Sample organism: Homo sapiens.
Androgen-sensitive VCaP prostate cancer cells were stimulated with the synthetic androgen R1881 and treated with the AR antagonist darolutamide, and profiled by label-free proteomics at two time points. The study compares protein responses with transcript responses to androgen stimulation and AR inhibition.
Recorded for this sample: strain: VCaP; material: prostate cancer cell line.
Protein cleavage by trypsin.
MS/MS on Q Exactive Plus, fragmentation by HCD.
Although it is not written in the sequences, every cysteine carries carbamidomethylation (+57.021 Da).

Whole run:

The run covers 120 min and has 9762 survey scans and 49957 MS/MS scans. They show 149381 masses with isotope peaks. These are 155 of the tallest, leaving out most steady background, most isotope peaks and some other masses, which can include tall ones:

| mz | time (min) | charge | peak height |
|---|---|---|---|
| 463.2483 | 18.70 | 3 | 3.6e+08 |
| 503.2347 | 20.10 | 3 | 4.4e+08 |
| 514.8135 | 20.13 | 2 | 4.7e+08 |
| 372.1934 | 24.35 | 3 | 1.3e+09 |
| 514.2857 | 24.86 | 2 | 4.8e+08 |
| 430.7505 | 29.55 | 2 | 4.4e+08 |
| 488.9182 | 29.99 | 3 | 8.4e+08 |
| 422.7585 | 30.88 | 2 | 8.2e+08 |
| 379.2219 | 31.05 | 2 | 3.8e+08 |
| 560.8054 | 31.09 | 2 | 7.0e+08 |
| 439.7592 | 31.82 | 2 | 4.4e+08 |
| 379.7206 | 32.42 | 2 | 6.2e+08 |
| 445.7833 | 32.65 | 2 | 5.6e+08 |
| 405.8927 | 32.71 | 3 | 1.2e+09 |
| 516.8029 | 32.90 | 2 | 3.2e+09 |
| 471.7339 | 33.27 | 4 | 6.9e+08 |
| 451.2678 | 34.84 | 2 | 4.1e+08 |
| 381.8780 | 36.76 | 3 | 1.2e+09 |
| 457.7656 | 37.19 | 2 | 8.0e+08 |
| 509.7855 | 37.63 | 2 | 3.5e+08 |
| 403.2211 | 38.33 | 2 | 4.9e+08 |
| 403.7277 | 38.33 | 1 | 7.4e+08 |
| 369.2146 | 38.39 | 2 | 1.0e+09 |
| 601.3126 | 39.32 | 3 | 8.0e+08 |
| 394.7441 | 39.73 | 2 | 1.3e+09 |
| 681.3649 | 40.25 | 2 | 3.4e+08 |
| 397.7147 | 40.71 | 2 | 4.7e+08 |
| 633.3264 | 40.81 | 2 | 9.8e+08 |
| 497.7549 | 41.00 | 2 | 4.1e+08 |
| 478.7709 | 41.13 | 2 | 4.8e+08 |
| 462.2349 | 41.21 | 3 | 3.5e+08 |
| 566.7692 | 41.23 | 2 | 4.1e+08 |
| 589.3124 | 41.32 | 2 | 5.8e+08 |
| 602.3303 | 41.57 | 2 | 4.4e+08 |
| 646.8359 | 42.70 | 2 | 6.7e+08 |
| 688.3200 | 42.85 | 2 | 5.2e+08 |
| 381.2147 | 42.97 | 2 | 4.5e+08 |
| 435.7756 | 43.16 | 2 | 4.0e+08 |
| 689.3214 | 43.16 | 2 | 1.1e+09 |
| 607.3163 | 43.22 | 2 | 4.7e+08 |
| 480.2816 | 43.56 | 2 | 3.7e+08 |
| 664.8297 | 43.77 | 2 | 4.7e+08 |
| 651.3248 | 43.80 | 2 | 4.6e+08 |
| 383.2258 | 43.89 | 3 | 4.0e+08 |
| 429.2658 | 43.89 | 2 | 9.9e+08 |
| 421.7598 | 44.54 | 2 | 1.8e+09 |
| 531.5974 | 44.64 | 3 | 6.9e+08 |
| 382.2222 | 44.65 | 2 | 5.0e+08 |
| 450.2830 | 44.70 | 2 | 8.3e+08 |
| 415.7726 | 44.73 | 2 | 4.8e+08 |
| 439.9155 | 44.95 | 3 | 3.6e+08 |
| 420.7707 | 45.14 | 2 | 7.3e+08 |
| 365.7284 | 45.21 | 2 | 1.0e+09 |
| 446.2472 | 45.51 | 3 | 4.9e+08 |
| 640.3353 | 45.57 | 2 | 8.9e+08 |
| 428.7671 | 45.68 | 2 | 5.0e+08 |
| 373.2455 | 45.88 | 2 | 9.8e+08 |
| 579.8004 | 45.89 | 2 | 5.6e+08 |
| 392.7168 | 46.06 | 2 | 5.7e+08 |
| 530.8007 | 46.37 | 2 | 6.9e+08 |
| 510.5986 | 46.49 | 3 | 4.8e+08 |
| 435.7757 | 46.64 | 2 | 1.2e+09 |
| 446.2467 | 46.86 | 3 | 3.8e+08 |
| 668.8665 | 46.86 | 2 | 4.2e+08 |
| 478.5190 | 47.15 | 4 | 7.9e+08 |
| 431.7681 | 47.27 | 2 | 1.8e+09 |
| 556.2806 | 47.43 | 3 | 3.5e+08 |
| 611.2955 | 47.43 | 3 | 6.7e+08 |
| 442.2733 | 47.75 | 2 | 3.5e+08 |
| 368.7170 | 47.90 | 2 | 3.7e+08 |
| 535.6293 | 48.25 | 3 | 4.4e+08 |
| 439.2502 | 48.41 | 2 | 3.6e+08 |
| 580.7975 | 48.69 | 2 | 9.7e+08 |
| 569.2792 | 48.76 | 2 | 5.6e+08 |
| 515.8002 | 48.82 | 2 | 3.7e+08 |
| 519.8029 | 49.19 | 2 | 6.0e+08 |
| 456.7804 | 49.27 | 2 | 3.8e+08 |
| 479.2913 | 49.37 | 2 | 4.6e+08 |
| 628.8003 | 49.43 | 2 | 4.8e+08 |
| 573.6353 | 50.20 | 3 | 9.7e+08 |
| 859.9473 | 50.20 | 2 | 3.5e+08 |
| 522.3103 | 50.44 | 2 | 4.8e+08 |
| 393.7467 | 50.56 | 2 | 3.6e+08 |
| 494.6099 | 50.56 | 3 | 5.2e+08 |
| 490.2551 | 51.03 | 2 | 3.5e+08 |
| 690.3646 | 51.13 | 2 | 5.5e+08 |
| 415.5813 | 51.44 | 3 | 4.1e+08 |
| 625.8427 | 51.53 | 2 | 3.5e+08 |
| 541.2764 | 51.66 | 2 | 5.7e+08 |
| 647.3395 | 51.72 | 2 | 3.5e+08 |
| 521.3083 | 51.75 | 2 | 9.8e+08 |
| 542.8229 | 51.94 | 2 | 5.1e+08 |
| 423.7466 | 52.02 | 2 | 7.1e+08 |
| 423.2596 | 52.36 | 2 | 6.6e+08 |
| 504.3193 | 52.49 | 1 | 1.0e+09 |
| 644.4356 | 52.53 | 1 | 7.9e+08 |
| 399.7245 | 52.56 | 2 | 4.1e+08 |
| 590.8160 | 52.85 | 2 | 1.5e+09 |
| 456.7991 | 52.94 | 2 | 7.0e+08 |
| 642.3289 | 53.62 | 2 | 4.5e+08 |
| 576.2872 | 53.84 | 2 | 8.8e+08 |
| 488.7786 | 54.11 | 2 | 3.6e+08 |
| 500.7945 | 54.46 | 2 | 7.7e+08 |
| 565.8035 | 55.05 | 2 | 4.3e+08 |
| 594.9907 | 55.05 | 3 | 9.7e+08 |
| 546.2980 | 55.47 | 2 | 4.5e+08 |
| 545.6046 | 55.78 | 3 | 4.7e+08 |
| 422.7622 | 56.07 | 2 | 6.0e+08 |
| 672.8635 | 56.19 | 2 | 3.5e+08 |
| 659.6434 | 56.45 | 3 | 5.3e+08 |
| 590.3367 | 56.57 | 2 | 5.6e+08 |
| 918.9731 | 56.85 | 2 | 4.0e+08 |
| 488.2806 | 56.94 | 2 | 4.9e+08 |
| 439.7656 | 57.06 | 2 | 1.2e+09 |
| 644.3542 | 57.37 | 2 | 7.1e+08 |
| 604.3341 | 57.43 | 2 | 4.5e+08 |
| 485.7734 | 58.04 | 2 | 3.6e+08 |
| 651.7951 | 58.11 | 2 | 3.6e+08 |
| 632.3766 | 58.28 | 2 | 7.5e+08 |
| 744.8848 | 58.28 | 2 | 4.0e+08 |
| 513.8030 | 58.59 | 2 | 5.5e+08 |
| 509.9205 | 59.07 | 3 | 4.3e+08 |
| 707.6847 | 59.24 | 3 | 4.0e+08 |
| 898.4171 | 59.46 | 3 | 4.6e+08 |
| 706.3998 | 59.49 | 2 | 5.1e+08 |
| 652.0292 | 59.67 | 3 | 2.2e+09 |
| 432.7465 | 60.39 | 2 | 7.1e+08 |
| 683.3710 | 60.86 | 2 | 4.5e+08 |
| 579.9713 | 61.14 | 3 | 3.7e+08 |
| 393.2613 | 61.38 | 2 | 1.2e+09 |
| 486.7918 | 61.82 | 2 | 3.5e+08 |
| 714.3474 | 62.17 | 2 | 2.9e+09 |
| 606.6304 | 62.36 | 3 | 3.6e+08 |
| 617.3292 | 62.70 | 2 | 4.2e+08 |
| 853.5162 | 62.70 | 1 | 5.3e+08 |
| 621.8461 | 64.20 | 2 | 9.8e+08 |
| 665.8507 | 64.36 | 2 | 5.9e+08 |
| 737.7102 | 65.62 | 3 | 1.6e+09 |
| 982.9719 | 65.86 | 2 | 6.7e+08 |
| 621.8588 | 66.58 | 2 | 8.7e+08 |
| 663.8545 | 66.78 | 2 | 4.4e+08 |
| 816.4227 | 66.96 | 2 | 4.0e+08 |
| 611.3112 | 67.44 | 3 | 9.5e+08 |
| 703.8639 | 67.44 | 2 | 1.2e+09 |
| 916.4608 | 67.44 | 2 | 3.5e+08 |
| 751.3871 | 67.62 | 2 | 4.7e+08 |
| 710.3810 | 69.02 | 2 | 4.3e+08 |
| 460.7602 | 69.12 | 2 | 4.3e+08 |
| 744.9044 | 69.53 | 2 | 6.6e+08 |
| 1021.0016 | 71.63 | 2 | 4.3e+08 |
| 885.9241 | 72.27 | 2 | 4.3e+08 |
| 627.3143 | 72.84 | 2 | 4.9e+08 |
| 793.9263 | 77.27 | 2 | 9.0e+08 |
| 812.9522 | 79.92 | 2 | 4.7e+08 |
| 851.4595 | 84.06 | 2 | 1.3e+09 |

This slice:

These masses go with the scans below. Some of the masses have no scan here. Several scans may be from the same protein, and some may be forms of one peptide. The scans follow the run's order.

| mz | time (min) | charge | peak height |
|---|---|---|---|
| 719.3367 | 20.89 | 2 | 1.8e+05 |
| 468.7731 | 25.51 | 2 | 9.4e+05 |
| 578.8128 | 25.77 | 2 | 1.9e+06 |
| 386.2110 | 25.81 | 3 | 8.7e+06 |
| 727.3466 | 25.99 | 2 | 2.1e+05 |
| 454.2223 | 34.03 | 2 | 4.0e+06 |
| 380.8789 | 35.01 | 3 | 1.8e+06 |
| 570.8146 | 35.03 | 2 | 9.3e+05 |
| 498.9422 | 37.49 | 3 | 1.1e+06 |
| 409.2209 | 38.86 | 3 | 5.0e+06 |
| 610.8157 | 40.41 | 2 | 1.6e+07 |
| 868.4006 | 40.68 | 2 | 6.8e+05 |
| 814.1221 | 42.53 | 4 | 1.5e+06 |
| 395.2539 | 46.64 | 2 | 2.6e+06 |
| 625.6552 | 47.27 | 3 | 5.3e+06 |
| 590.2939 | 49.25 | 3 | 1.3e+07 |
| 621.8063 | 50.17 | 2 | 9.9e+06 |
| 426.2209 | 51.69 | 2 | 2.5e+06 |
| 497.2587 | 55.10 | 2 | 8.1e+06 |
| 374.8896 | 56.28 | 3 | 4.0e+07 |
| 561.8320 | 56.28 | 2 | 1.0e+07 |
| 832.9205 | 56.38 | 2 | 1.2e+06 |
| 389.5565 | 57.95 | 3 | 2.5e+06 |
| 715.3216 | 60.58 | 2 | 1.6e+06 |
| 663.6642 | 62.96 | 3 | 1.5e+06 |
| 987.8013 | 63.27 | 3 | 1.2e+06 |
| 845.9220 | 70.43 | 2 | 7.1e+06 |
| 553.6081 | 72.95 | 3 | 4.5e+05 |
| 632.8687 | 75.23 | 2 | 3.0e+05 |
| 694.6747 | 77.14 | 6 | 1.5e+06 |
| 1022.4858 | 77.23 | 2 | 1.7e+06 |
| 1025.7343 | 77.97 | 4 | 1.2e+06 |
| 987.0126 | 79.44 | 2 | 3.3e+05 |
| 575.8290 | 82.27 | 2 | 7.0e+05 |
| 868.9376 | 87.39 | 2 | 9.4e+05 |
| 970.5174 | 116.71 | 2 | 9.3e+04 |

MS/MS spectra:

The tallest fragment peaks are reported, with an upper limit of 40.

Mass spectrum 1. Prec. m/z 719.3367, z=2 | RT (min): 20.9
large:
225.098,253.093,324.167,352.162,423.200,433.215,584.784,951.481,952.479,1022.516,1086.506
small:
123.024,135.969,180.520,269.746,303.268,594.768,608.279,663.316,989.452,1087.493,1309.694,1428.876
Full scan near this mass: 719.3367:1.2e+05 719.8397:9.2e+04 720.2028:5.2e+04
Ions assigned:
253.093: b2
1022.516: y11-CH4SO
352.162: b3
1086.506: y11
423.200: b4
433.215: y5
225.098: a2
952.479: y10-CH4SO isotope
324.167: a3
584.784: y12-NH3++
951.481: y10-CH4SO
608.279: b6
Shortlist: {"[Formyl]-SHVAGQM[Oxidation]LHGGGSR": "less likely, 35%", "something else": "more likely than not, 65%"}

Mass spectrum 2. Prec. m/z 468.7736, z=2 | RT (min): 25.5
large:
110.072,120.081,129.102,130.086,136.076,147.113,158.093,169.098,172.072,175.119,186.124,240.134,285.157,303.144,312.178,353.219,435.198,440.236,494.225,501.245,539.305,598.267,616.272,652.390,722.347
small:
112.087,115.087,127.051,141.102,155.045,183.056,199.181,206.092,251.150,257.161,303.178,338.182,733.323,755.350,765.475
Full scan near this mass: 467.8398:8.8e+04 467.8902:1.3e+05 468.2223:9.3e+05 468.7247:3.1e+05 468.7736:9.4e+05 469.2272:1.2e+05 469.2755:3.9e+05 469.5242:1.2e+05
Ions assigned:
539.305: y4
175.119: y1
110.072: immonium H
172.072: b2
652.390: y5
440.236: y3
285.157: b3
158.093: y1-NH3
303.178: y2
765.475: y6
257.161: a3
112.087: immonium R-NH3
155.045: b2-NH3
Shortlist: {"GNLIVHQR": "almost certain, 99%"}

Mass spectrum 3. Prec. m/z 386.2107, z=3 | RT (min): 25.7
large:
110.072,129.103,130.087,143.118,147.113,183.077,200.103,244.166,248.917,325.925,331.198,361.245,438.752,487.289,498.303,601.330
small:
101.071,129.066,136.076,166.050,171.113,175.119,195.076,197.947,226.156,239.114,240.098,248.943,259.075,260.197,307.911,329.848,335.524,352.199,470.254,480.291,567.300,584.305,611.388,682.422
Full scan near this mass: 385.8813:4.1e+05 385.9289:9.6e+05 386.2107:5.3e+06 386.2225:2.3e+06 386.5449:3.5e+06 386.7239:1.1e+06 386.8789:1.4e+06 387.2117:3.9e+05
Ions assigned:
129.103: y1-H2O
147.113: y1
110.072: immonium H
130.087: y1-NH3
183.077: b2-NH3
498.303: y4
200.103: b2
361.245: y3
682.422: y6
260.197: y2
470.254: y8-H2O++
480.291: y4-H2O
611.388: y5
101.071: immonium Q
352.199: int. LHT
Shortlist: {"AQQM[Oxidation]ALHTLK": "almost certain, 99%"}

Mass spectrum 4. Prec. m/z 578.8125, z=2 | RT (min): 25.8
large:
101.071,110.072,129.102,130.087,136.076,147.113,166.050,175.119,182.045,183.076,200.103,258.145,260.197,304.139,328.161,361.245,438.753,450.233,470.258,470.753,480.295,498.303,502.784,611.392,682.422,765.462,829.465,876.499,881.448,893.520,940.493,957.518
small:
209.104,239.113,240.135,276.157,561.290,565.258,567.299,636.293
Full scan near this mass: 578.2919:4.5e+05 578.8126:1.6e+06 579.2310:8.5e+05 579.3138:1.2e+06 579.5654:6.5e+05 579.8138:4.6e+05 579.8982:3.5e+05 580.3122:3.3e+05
Same neutral mass as scan 3, in a different charge state and at about the same time. The peaks in common include scan 3's b2, y1, y2, y3, y4, y5 and y6.
Ions assigned:
129.102: y1-H2O
200.103: b2
183.076: b2-NH3
147.113: y1
498.303: y4
130.087: y1-NH3
110.072: immonium H
682.422: y6
940.493: y8-NH3
361.245: y3
893.520: y8-CH4SO
957.518: y8
829.465: y7
765.462: y7-CH4SO
101.071: immonium Q
470.753: y8-NH3++
611.392: y5
260.197: y2
470.258: y8-H2O++
328.161: b3
480.295: y4-H2O
239.113: int. HT
Shortlist: {"AQQM[Oxidation]ALHTLK": "almost certain, 99%"}

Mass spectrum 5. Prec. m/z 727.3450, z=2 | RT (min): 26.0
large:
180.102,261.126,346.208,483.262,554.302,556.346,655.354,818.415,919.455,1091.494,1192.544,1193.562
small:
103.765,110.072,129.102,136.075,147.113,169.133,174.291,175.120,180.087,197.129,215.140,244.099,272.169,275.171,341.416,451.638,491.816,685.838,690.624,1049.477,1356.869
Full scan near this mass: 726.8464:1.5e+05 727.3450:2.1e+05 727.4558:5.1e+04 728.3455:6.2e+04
Ions assigned:
261.126: b2
1192.544: y12
1091.494: y11
919.455: y9
346.208: y4
818.415: y8
655.354: y7
554.302: y6
483.262: y5
197.129: b2-CH4SO
275.171: y3
129.102: y1-H2O
110.072: immonium H
147.113: y1
136.075: immonium Y
Shortlist: {"LM[Oxidation]TGDTYTAHAGAK at M+1": "almost certain, 99%"}

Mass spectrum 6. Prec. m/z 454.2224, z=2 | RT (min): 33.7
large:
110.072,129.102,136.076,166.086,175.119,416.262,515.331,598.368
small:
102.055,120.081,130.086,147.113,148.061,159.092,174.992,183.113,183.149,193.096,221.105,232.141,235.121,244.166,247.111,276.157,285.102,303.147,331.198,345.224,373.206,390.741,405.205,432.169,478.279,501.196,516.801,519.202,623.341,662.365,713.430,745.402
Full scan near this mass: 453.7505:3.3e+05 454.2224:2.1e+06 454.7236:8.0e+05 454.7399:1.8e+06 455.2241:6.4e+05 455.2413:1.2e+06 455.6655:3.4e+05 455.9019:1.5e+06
Ions assigned:
110.072: immonium H
120.081: immonium F
221.105: b2-CH4SO
285.102: b2
148.061: y1
276.157: y2
432.169: b3
519.202: b4
623.341: y5
501.196: b4-H2O
102.055: immonium E
Shortlist: {"M[Oxidation]HFSLKE": "almost certain, 99%"}

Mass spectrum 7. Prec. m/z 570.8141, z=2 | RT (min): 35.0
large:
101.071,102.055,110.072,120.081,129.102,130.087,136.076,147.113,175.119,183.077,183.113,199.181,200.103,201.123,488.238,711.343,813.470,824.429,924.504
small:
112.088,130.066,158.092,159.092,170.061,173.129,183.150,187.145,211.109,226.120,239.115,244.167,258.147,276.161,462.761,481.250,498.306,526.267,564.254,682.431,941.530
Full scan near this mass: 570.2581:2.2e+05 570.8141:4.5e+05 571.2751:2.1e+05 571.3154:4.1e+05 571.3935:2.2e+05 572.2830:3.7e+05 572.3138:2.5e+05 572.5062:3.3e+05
Relative to scan 3, the neutral mass is about 16.00 Da lighter. The peaks in common include scan 3's b2, y1, y4 and y6.
Ions assigned:
129.102: y1-H2O
110.072: immonium H
147.113: y1
130.087: y1-NH3
200.103: b2
101.071: immonium Q
183.077: b2-NH3
924.504: y8-NH3
813.470: y7
498.306: y4
682.431: y6
462.761: y8-NH3++
941.530: y8
Shortlist: {"AQQMALHTLK": "almost certain, 99%"}

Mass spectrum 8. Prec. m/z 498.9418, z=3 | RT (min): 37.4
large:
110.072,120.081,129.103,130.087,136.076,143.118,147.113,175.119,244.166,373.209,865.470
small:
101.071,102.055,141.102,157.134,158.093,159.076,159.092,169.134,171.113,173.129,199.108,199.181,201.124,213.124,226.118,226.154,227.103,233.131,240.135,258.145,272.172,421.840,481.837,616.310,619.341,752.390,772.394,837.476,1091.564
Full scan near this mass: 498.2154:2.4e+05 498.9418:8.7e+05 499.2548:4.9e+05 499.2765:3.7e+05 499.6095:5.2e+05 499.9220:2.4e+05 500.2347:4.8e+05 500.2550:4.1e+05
Ions assigned:
129.103: y1-H2O
147.113: y1
373.209: y3
130.087: y1-NH3
865.470: b7
240.135: b2-H2O
619.341: y11++
837.476: a7
258.145: b2
159.092: immonium W
102.055: immonium E
Shortlist: {"KEPAWRPSGIPEK": "highly likely, 90%"}

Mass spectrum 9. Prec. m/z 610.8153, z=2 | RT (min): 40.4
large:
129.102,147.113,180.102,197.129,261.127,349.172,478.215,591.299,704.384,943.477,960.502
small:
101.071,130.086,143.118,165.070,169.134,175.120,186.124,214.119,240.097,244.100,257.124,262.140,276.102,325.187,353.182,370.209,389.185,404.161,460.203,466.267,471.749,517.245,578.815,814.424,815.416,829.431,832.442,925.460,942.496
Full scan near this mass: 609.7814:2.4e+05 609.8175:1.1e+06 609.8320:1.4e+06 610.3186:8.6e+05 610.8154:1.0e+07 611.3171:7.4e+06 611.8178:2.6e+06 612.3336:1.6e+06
Ions assigned:
943.477: y8-NH3
349.172: y3
704.384: y6
591.299: y5
478.215: y4
960.502: y8
261.127: b2
129.102: y1-H2O
147.113: y1
197.129: b2-CH4SO
832.442: y7
815.416: y7-NH3
942.496: y8-H2O
460.203: y4-H2O
578.815: p-CH4SO++
262.140: y2
130.086: y1-NH3
325.187: b3-CH4SO
276.102: int. M[Oxidation]Q
517.245: b4
101.071: immonium Q
257.124: int. QQ
389.185: b3
404.161: int. M[Oxidation]QQ
370.209: int. QQL
471.749: y8-H2O++
814.424: y7-H2O
Shortlist: {"LM[Oxidation]QQLLESDK": "almost certain, 99%"}

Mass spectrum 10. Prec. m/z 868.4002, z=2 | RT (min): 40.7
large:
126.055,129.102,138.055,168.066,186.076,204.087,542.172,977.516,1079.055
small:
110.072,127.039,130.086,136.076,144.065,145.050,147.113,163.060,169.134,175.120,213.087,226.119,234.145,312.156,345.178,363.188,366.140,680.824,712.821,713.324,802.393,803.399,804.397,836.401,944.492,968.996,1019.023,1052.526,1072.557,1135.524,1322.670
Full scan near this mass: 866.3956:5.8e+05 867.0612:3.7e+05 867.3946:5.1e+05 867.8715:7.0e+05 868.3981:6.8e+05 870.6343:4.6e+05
Ions assigned:
129.102: y1-H2O
234.145: y2
836.401: p-CH4SO++
680.824: y12-CH4SO++
345.178: y3-H2O
363.188: y3
147.113: y1
312.156: b3
713.324: y12++ isotope
712.821: y12++
169.134: a2
1135.524: y10-CH4SO
130.086: y1-NH3
Shortlist: {"VPDPQM[Oxidation]SM[Oxidation]ENLVESK": "highly likely, 90%"}

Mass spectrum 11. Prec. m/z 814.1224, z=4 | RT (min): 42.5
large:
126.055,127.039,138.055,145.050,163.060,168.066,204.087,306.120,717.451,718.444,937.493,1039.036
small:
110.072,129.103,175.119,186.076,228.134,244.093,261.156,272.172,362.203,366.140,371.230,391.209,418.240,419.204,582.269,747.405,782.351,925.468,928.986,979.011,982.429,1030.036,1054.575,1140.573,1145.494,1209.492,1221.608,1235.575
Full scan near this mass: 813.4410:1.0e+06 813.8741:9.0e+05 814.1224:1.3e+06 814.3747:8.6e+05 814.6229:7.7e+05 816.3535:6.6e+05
Ions assigned:
1039.036: Y1++
204.087: HexNAc oxonium
138.055: HexNAc fragment oxonium
168.066: HexNAc-2H2O oxonium
937.493: Y0++
186.076: HexNAc-H2O oxonium
366.140: HexHexNAc oxonium
175.119: y1
418.240: y3
228.134: b2
1140.573: Y2++
1054.575: y9
110.072: immonium H
747.405: y6
1221.608: Y3++
Shortlist: {"VQYN[Glycan:HexNAc2Hex6]TTIAHVTLDKDR at M+1": "highly likely, 90%"}

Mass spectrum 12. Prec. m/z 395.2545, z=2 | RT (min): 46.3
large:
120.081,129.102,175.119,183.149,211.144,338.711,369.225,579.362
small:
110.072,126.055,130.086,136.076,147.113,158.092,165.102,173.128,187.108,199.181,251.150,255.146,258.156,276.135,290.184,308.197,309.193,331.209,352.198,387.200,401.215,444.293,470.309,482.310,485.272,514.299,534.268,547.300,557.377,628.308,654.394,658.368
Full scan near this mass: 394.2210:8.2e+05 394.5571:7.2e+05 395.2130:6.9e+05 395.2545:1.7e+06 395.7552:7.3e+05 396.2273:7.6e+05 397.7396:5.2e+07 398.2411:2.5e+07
Ions assigned:
579.362: y5
183.149: a2
369.225: y3
338.711: y6++
175.119: y1
211.144: b2
352.198: y3-NH3
290.184: y5++
482.310: y4
158.092: y1-NH3
308.197: b3
255.146: y2-NH3
Shortlist: {"LPPLPPR": "almost certain, 99%"}

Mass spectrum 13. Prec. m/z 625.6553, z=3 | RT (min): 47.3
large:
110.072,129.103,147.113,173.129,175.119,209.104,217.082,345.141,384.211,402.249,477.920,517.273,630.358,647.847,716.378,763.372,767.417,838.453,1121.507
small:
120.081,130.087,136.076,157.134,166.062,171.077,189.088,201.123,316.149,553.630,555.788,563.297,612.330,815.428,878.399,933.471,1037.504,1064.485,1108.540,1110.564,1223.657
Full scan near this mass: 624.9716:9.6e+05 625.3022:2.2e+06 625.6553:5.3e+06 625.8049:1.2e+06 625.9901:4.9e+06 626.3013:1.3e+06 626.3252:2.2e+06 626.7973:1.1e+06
Ions assigned:
110.072: immonium H
630.358: y5
767.417: y6
517.273: y4
384.211: y6++
175.119: y1
402.249: y3
173.129: int. LS-CO
217.082: b2
209.104: int. HA
716.378: y13++
647.847: y12++
838.453: y7
345.141: b4
201.123: int. LS
1110.564: y10
553.630: y16+++
612.330: y11++
1108.540: b12
1223.657: y11
555.788: y10++
189.088: a2
1037.504: b11
Shortlist: {"TDAGVHALSNAAHLDVQR": "almost certain, 99%"}

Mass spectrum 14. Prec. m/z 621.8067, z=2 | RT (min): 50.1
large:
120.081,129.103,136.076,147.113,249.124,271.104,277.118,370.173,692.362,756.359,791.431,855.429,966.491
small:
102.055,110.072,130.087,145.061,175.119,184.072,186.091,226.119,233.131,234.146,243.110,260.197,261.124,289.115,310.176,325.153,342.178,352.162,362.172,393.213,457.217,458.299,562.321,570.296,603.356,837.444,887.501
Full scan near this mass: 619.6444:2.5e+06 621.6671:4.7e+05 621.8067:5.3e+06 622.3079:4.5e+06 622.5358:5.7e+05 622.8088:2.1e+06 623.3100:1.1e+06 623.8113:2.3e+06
Ions assigned:
756.359: y6
692.362: y6-CH4SO
791.431: y7-CH4SO
855.429: y7
129.103: y1-H2O
136.076: immonium Y
147.113: y1
271.104: b4-H2O
370.173: b5-H2O
145.061: b2
310.176: y2
130.087: y1-NH3
184.072: b3-H2O
457.217: y3
570.296: y4
289.115: b4
102.055: immonium E
393.213: y3-CH4SO
Shortlist: {"GSGSVVGELM[Oxidation]YK": "almost certain, 99%"}

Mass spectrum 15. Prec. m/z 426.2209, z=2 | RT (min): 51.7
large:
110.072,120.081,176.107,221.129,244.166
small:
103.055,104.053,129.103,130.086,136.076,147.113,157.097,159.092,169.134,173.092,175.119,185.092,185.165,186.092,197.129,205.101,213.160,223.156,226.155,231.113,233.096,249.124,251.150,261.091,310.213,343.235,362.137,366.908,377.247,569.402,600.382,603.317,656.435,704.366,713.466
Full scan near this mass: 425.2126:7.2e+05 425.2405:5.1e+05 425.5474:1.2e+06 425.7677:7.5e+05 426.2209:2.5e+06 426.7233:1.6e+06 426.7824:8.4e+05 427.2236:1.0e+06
Ions assigned:
120.081: immonium F
244.166: y2
221.129: a2
129.103: y1-H2O
147.113: y1
603.317: y5
362.137: int. TME
226.155: y2-H2O
704.366: y6
261.091: int. ME
343.235: y3
233.096: int. TM
130.086: y1-NH3
249.124: b2
197.129: int. VP
169.134: int. VP-CO
205.101: int. TM-CO
231.113: b2-H2O
104.053: immonium M
Shortlist: {"FTMEVPK": "almost certain, 99%"}

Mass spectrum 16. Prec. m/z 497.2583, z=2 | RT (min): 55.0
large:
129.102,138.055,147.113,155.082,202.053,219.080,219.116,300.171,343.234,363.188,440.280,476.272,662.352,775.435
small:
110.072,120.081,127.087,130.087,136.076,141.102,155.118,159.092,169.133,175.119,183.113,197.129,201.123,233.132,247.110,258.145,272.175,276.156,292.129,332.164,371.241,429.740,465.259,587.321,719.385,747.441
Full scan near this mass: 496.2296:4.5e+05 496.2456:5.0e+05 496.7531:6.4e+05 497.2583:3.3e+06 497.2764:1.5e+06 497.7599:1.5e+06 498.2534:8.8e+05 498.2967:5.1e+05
Ions assigned:
775.435: y6
363.188: y3
147.113: y1
219.080: b2
476.272: y4
662.352: y5
129.102: y1-H2O
155.082: b2-CH4SO
130.087: y1-NH3
465.259: p-CH4SO++
258.145: y2-H2O
332.164: b3
276.156: y2
159.092: immonium W
Shortlist: {"AM[Oxidation]LWLSEK": "almost certain, 99%"}

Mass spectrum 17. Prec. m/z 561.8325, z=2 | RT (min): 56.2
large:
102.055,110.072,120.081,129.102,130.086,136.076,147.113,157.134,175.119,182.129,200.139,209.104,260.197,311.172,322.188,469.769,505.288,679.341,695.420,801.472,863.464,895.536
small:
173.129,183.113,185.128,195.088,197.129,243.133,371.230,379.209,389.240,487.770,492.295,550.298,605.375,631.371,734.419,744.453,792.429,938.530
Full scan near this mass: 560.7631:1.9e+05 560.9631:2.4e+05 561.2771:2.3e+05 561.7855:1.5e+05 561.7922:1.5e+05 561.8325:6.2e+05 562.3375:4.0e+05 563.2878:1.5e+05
Ions assigned:
110.072: immonium H
469.769: y8++
129.102: y1-H2O
147.113: y1
801.472: y7
260.197: y2
130.086: y1-NH3
322.188: b3
157.134: a2
863.464: b8
102.055: immonium E
209.104: int. AH
505.288: y9++
744.453: y6
195.088: int. HG
492.295: b5
379.209: b4
185.128: b2
631.371: y5
605.375: b6
938.530: y8
243.133: int. LE
734.419: b7
371.230: y3-H2O
389.240: y3
Shortlist: {"LAHGLLEELK": "almost certain, 99%"}

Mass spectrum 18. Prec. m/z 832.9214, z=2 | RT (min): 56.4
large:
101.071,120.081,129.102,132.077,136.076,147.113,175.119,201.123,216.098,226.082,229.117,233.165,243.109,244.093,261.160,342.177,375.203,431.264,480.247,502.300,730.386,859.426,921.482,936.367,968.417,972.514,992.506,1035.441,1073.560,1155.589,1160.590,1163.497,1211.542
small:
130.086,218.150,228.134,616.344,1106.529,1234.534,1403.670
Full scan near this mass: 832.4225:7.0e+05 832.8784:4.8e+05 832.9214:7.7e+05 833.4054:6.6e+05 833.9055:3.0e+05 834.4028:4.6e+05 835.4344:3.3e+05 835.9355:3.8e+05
Ions assigned:
120.081: immonium F
233.165: a2
243.109: int. NAG
859.426: y8
226.082: int. NE-H2O
261.160: b2
1160.590: y11
244.093: int. NE
730.386: y7
972.514: y9
129.102: y1-H2O
147.113: y1
375.203: b3
1073.560: y10
431.264: y4
216.098: int. NE-CO
502.300: y5
130.086: y1-NH3
228.134: int. LN
1403.670: y13
616.344: y6
Shortlist: {"FLNESTLENNAGNLK at M+1": "almost certain, 99%"}

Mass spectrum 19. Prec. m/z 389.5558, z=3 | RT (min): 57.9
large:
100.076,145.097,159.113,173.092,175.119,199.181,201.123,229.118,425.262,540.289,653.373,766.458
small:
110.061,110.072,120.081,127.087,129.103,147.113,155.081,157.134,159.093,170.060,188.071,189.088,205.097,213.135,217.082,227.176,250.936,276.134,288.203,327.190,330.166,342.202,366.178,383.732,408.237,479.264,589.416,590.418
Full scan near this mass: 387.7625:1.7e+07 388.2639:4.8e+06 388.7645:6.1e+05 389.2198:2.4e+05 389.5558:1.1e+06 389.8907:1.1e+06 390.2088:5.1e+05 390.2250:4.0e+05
Ions assigned:
653.373: y5
425.262: y3
201.123: int. DL-CO
540.289: y4
766.458: y6
145.097: a2
229.118: int. DL
175.119: y1
199.181: int. LI-CO
173.092: b2
327.190: y5++
217.082: int. TD
383.732: y6++
330.166: int. TDL
288.203: y2
155.081: b2-H2O
366.178: int. LDH
342.202: int. DLI
227.176: int. LI
110.072: immonium H
189.088: int. TD-CO
213.135: y3++
408.237: y3-NH3
479.264: int. ILDH
Shortlist: {"ATDLILDHIR": "almost certain, 99%"}

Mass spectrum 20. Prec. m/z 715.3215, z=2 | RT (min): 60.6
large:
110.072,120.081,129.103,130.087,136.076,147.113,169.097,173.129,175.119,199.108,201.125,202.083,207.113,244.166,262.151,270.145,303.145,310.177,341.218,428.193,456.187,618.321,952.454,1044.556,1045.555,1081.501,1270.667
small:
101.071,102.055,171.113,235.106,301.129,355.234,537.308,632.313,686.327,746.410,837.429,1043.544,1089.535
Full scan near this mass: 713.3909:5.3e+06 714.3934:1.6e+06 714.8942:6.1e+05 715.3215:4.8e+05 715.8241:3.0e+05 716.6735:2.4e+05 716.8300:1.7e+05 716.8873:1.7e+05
Ions assigned:
120.081: immonium F
129.103: y1-H2O
136.076: immonium Y
147.113: y1
952.454: y7
310.177: y2
130.087: y1-NH3
1081.501: y8
202.083: b3
837.429: y6
537.308: y4
102.055: immonium E
Shortlist: {"GGSFEN[Deamidated]NWNIYK": "highly likely, 95%"}

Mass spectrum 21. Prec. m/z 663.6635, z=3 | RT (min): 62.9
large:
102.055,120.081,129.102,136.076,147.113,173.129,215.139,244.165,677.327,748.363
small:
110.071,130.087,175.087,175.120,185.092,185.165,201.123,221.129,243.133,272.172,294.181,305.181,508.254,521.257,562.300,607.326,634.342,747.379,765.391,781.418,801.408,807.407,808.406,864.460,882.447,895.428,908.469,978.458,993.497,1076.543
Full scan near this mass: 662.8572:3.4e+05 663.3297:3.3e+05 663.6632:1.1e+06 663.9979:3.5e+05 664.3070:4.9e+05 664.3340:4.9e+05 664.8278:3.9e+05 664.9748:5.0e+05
Ions assigned:
120.081: immonium F
748.363: y7
129.102: y1-H2O
677.327: y6
244.165: y2
147.113: y1
102.055: a1
110.071: immonium H
130.087: y1-NH3
765.391: b7
747.379: b7-H2O
864.460: b8
562.300: y5
895.428: y8
607.326: b5
993.497: b9
1076.543: b10-H2O
508.254: b4
Shortlist: {"EQLHVSAVETFAN[Deamidated]GNFPK": "almost certain, 98%"}

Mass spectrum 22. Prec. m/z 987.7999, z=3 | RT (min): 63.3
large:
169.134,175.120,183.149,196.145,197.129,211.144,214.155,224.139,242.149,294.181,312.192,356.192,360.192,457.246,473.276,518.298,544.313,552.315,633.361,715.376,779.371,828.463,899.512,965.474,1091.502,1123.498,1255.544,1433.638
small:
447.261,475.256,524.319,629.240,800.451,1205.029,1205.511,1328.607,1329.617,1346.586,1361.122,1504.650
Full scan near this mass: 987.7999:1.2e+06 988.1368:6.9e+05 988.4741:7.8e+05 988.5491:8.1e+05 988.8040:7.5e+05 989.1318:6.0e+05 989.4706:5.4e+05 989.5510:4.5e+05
Ions assigned:
214.155: a2
779.371: y7
1123.498: y21++
715.376: y7-CH4SO
294.181: int. PIT-H2O
312.192: int. PIT
1091.502: y21-CH4SO++
360.192: y3-NH3
224.139: b2-H2O
242.149: b2
1255.544: y23++
175.120: y1
1433.638: y13
965.474: y9
1205.029: y22++
629.240: int. PSAEED
475.256: int. PITY
1329.617: y12-H2O isotope
1504.650: y14
1346.586: y12
1328.607: y12-H2O
Shortlist: {"QLPITYPSAEEDLASHEDSVPSAM[Oxidation]TTR": "highly likely, 90%"}

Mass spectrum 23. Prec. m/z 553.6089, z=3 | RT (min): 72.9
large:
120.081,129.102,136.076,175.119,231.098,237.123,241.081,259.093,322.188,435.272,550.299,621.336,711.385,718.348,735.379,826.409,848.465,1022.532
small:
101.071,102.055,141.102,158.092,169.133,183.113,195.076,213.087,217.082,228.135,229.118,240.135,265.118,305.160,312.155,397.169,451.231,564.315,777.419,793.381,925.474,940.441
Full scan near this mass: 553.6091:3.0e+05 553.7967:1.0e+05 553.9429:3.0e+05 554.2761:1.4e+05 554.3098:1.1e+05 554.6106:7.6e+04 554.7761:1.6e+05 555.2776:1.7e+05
Ions assigned:
237.123: a2
1022.532: y8
322.188: y2
175.119: y1
120.081: immonium F
136.076: immonium Y
711.385: y5
826.409: y6
102.055: immonium E
451.231: y3
564.315: y4
158.092: y1-NH3
305.160: y2-NH3
312.155: int. PVD
265.118: b2
925.474: y7
Shortlist: {"TYDEKPVDFLEFR": "almost certain, 99%"}

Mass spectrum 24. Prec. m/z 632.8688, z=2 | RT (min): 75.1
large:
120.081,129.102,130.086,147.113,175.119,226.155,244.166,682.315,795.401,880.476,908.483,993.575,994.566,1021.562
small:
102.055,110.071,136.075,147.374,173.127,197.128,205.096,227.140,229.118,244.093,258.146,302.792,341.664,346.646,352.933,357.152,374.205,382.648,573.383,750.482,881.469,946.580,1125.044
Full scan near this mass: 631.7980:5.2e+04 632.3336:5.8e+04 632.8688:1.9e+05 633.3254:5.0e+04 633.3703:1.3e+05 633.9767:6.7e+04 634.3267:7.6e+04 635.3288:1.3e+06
Ions assigned:
244.166: y2
908.483: b8
1021.562: b9
682.315: b6
993.575: a9
795.401: b7
129.102: y1-H2O
147.113: y1
226.155: y2-H2O
130.086: y1-NH3
102.055: immonium E
341.664: b6++
357.152: b3
197.128: int. PV
227.140: y2-NH3
229.118: int. VE
Shortlist: {"[Formyl]-GRDPVEILIPK": "more likely than not, 70%", "something else": "less likely, 30%"}

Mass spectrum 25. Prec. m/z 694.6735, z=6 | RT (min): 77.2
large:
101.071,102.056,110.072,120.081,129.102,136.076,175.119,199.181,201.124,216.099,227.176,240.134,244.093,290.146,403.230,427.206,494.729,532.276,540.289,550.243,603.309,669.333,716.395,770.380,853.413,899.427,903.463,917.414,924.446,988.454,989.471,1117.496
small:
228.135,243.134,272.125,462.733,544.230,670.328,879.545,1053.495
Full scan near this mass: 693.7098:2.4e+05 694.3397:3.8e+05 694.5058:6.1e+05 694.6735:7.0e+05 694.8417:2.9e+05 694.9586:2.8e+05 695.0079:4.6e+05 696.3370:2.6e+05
Ions assigned:
199.181: a2
770.380: y6
175.119: y1
988.454: y8
110.072: immonium H
540.289: y4
102.056: immonium E
227.176: b2
427.206: y3
917.414: y7
853.413: y7-CH4SO
290.146: y2
244.093: int. NE
669.333: y5
550.243: y9-H2O++
1117.496: y9
494.729: y8++
101.071: immonium Q
216.099: int. NE-CO
243.134: int. LE
1053.495: y9-CH4SO
228.135: int. LN
462.733: y8-CH4SO++
Shortlist: {"ILNEKPTTDEPEKAVEDINEHITDAQLEAM[Oxidation]TELHDR at M+2": "more likely than not, 65%", "ILN[Deamidated]EKPTTDEPEKAVEDINEHITDAQLEAM[Oxidation]TELHDR at M+1": "less likely, 10%", "ILNEKPTTDEPEKAVEDIN[Deamidated]EHITDAQLEAM[Oxidation]TELHDR at M+1": "less likely, 10%", "something else": "less likely, 15%"}

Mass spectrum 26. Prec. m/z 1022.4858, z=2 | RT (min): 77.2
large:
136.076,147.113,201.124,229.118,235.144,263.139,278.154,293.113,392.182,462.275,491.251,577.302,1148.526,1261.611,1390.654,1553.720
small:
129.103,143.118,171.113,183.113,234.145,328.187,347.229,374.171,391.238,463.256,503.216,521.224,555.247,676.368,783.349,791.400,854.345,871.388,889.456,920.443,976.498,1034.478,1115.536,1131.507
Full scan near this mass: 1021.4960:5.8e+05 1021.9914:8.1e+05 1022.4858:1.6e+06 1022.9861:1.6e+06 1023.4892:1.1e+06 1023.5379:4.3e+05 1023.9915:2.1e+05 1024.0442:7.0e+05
Ions assigned:
392.182: b3
235.144: a2
263.139: b2
136.076: immonium Y
1148.526: y10
462.275: y4
229.118: int. VE
293.113: int. YE
1553.720: y13
1261.611: y11
491.251: b4
1390.654: y12
201.124: int. VE-CO
278.154: y2
577.302: y5
147.113: y1
1034.478: y9
791.400: y7
676.368: y6
463.256: a4
328.187: int. VEV
391.238: y3
129.103: y1-H2O
521.224: int. EVYE
920.443: y8
1131.507: y10-NH3
374.171: b3-H2O
783.349: b6
Shortlist: {"YVEVYEINNEDVDALMK": "almost certain, 99%"}

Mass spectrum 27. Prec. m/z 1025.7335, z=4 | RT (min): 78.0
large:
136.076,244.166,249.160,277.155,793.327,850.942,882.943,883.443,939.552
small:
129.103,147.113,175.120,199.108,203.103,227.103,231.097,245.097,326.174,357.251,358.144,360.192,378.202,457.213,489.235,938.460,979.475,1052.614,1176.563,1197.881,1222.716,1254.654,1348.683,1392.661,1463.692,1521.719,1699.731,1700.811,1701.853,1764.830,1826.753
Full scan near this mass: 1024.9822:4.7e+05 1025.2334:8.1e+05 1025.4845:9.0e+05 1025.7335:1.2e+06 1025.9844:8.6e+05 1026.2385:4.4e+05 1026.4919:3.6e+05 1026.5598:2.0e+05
Ions assigned:
249.160: a2
136.076: immonium Y
277.155: b2
244.166: y2
883.443: y15++ isotope
882.943: y15++
850.942: y15-CH4SO++
360.192: b3-H2O
231.097: int. TE
378.202: b3
357.251: y3
227.103: int. EP
203.103: int. TE-CO
489.235: b4-H2O
129.103: y1-H2O
358.144: int. PEM
147.113: y1
457.213: int. PEMV
938.460: y16-NH3++
245.097: int. PM[Oxidation]
199.108: int. EP-CO
Shortlist: {"YITEPEMVFEEHEVNEDIQPM[Oxidation]TAFESEKEIELPK at M+3": "about even, 55%", "something else": "about even, 45%"}

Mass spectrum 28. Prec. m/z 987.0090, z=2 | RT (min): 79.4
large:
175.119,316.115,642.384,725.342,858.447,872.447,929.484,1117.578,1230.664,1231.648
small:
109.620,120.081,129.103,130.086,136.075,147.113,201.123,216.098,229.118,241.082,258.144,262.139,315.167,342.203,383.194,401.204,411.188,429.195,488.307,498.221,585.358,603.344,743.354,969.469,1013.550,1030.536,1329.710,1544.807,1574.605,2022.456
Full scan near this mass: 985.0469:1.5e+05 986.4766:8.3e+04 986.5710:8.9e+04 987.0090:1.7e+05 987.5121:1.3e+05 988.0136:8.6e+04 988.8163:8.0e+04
Ions assigned:
1117.578: y11
1230.664: y12
642.384: y6
316.115: b3
725.342: b7-H2O
858.447: y8
929.484: y9
229.118: int. ID
498.221: b5-H2O
585.358: y5
1329.710: y13
1030.536: y10
1544.807: y15
262.139: y2
342.203: int. LID
258.144: int. GLS
147.113: y1
201.123: int. LS
216.098: int. SQ
129.103: y1-H2O
401.204: a4
743.354: b7
315.167: int. SQV
411.188: b4-H2O
241.082: b2-H2O
488.307: y4
130.086: y1-NH3
429.195: b4
Shortlist: {"EEGLSQVLSTASEGPLIDK": "almost certain, 99%"}

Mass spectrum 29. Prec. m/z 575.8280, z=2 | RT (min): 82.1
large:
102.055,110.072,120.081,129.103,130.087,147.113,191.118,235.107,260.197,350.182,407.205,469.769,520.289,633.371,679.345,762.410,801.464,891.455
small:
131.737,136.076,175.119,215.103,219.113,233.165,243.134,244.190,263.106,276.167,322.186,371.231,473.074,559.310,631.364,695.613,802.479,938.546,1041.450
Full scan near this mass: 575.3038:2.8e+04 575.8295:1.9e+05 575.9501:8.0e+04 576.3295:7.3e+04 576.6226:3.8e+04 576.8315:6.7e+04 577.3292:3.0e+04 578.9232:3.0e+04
Against scan 17, this peptide measures about 27.99 Da heavier. Recurring here: scan 17's y1, y2, y5, y7 and y8++. Moved by the same mass: that scan's b3 to 350.182, b4 to 407.205, b5 to 520.289, b6 to 633.371, b7 to 762.410.
Ions assigned:
110.072: immonium H
147.113: y1
407.205: b4
129.103: y1-H2O
130.087: y1-NH3
801.464: y7
260.197: y2
520.289: b5
469.769: y8++
891.455: b8
762.410: b7
633.371: b6
350.182: b3
102.055: immonium E
322.186: a3
243.134: int. LE
631.364: y5
371.231: y3-H2O
Shortlist: {"[Formyl]-LAHGLLEELK": "highly likely, 90%"}

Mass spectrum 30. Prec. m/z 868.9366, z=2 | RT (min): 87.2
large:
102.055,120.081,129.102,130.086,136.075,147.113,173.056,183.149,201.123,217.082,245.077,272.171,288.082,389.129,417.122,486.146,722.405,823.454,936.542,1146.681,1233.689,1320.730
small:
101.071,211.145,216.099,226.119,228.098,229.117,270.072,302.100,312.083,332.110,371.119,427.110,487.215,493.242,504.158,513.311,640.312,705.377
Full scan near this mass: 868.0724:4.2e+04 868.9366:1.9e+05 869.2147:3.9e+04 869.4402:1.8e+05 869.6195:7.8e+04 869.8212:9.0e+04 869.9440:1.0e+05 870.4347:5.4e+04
Ions assigned:
1146.681: y10
288.082: b3
129.102: y1-H2O
936.542: y8
120.081: immonium F
245.077: int. DE
147.113: y1
823.454: y7
173.056: b2
183.149: int. PI-CO
1233.689: y11
102.055: immonium E
130.086: y1-NH3
1320.730: y12
722.405: y6
217.082: int. ES
486.146: b5-H2O
389.129: a4
417.122: b4
705.377: y6-NH3
211.145: int. PI
504.158: b5
332.110: int. DES
302.100: int. GDE
270.072: b3-H2O
Shortlist: {"DGDESSPILTSFELVK": "almost certain, 99%"}

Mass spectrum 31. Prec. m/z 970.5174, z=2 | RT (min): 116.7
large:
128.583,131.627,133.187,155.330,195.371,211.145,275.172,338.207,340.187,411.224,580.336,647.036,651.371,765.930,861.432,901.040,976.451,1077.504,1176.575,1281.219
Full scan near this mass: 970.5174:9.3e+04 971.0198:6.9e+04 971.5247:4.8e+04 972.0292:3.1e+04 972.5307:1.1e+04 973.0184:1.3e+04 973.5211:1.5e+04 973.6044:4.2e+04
Ions assigned:
340.187: int. PLE
411.224: int. PLEA
651.371: b6
580.336: b5
861.432: y9
1077.504: y11
1176.575: y12
976.451: y10
338.207: b3
211.145: int. LP
275.172: y3
Shortlist: {"[Formyl]-VLPLEALVTDAGEVTEAGK": "about even, 40%", "something else": "about even, 60%"}

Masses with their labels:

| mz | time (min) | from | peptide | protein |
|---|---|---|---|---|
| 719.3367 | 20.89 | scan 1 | [Formyl]-SHVAGQM[Oxidation]LHGGGSR (only a guess) | CRAT, if the peptide is right |
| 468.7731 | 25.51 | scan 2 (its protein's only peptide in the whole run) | GNLIVHQR | ZNF613 (or a close relative) (rests on one peptide) |
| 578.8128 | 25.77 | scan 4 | AQQM[Oxidation]ALHTLK | SPATA20 |
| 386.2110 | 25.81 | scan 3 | AQQM[Oxidation]ALHTLK | SPATA20 |
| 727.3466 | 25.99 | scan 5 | LM[Oxidation]TGDTYTAHAGAK at M+1 | ABL1 (or a close relative) |
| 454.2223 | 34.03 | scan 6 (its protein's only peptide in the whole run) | M[Oxidation]HFSLKE | GTF2F1 (rests on one peptide) |
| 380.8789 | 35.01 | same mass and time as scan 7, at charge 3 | AQQMALHTLK | SPATA20 |
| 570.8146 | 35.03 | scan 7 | AQQMALHTLK | SPATA20 |
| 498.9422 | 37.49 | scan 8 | KEPAWRPSGIPEK | PMF1 |
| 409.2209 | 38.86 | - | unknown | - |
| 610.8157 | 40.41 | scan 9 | LM[Oxidation]QQLLESDK | GCN1 |
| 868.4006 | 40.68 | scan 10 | VPDPQM[Oxidation]SM[Oxidation]ENLVESK | PIK3C3 |
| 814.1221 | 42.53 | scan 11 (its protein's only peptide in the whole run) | VQYN[Glycan:HexNAc2Hex6]TTIAHVTLDKDR at M+1 | FOXRED2 (rests on one peptide) |
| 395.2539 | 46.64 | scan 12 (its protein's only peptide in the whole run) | LPPLPPR | FNDC3B (or a close relative) (rests on one peptide) |
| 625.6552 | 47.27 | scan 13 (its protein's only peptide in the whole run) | TDAGVHALSNAAHLDVQR | PUSL1 (rests on one peptide) |
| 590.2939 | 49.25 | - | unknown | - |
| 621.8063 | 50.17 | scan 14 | GSGSVVGELM[Oxidation]YK | SLC25A12 |
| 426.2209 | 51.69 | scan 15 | FTMEVPK | GCN1 |
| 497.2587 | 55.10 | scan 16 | AM[Oxidation]LWLSEK | PFKL |
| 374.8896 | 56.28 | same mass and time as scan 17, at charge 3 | LAHGLLEELK | GCN1 |
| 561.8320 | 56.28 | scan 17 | LAHGLLEELK | GCN1 |
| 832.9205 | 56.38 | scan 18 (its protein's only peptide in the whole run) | FLNESTLENNAGNLK at M+1 | ZNF654 (rests on one peptide) |
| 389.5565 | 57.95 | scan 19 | ATDLILDHIR | PTRH1 |
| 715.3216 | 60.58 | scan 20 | GGSFEN[Deamidated]NWNIYK | PFKL |
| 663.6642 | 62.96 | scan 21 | EQLHVSAVETFAN[Deamidated]GNFPK | TTC38 |
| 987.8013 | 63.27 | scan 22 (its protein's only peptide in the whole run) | QLPITYPSAEEDLASHEDSVPSAM[Oxidation]TTR | PHC3 (rests on one peptide) |
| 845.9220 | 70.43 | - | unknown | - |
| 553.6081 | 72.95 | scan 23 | TYDEKPVDFLEFR | ERCC6 (or a close relative) |
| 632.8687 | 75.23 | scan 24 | [Formyl]-GRDPVEILIPK (uncertain) | MEPCE, if the peptide is right |
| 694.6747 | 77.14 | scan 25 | ILNEKPTTDEPEKAVEDINEHITDAQLEAM[Oxidation]TELHDR at M+2 (uncertain) | SLK |
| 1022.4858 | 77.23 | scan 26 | YVEVYEINNEDVDALMK | GRSF1 |
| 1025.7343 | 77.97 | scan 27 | YITEPEMVFEEHEVNEDIQPM[Oxidation]TAFESEKEIELPK at M+3 (uncertain) | GRSF1, if the peptide is right |
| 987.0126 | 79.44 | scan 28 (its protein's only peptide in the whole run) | EEGLSQVLSTASEGPLIDK | ANGEL1 (rests on one peptide) |
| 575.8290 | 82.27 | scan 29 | [Formyl]-LAHGLLEELK | GCN1 |
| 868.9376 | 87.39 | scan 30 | DGDESSPILTSFELVK | PIK3C3 |
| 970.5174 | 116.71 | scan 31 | [Formyl]-VLPLEALVTDAGEVTEAGK (only a guess) | GCN1, if the peptide is right |

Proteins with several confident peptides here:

- Scans 9, 15, 17 and 29: 3 peptides of Stalled ribosome sensor GCN1 (GCN1, Q92616). These scans cover residues 417-423, 600-609 and 1381-1390 of its 2671 residues. Scan 31 may belong here too.
- Scans 10 and 30: 2 peptides of Phosphatidylinositol 3-kinase catalytic subunit type 3 (PIK3C3, Q8NEB9). These scans cover residues 239-269 of its 887 residues.
- Scans 16 and 20: 2 peptides of ATP-dependent 6-phosphofructokinase, liver type (PFKL, P17858). These scans cover residues 375-386 and 682-689 of its 780 residues.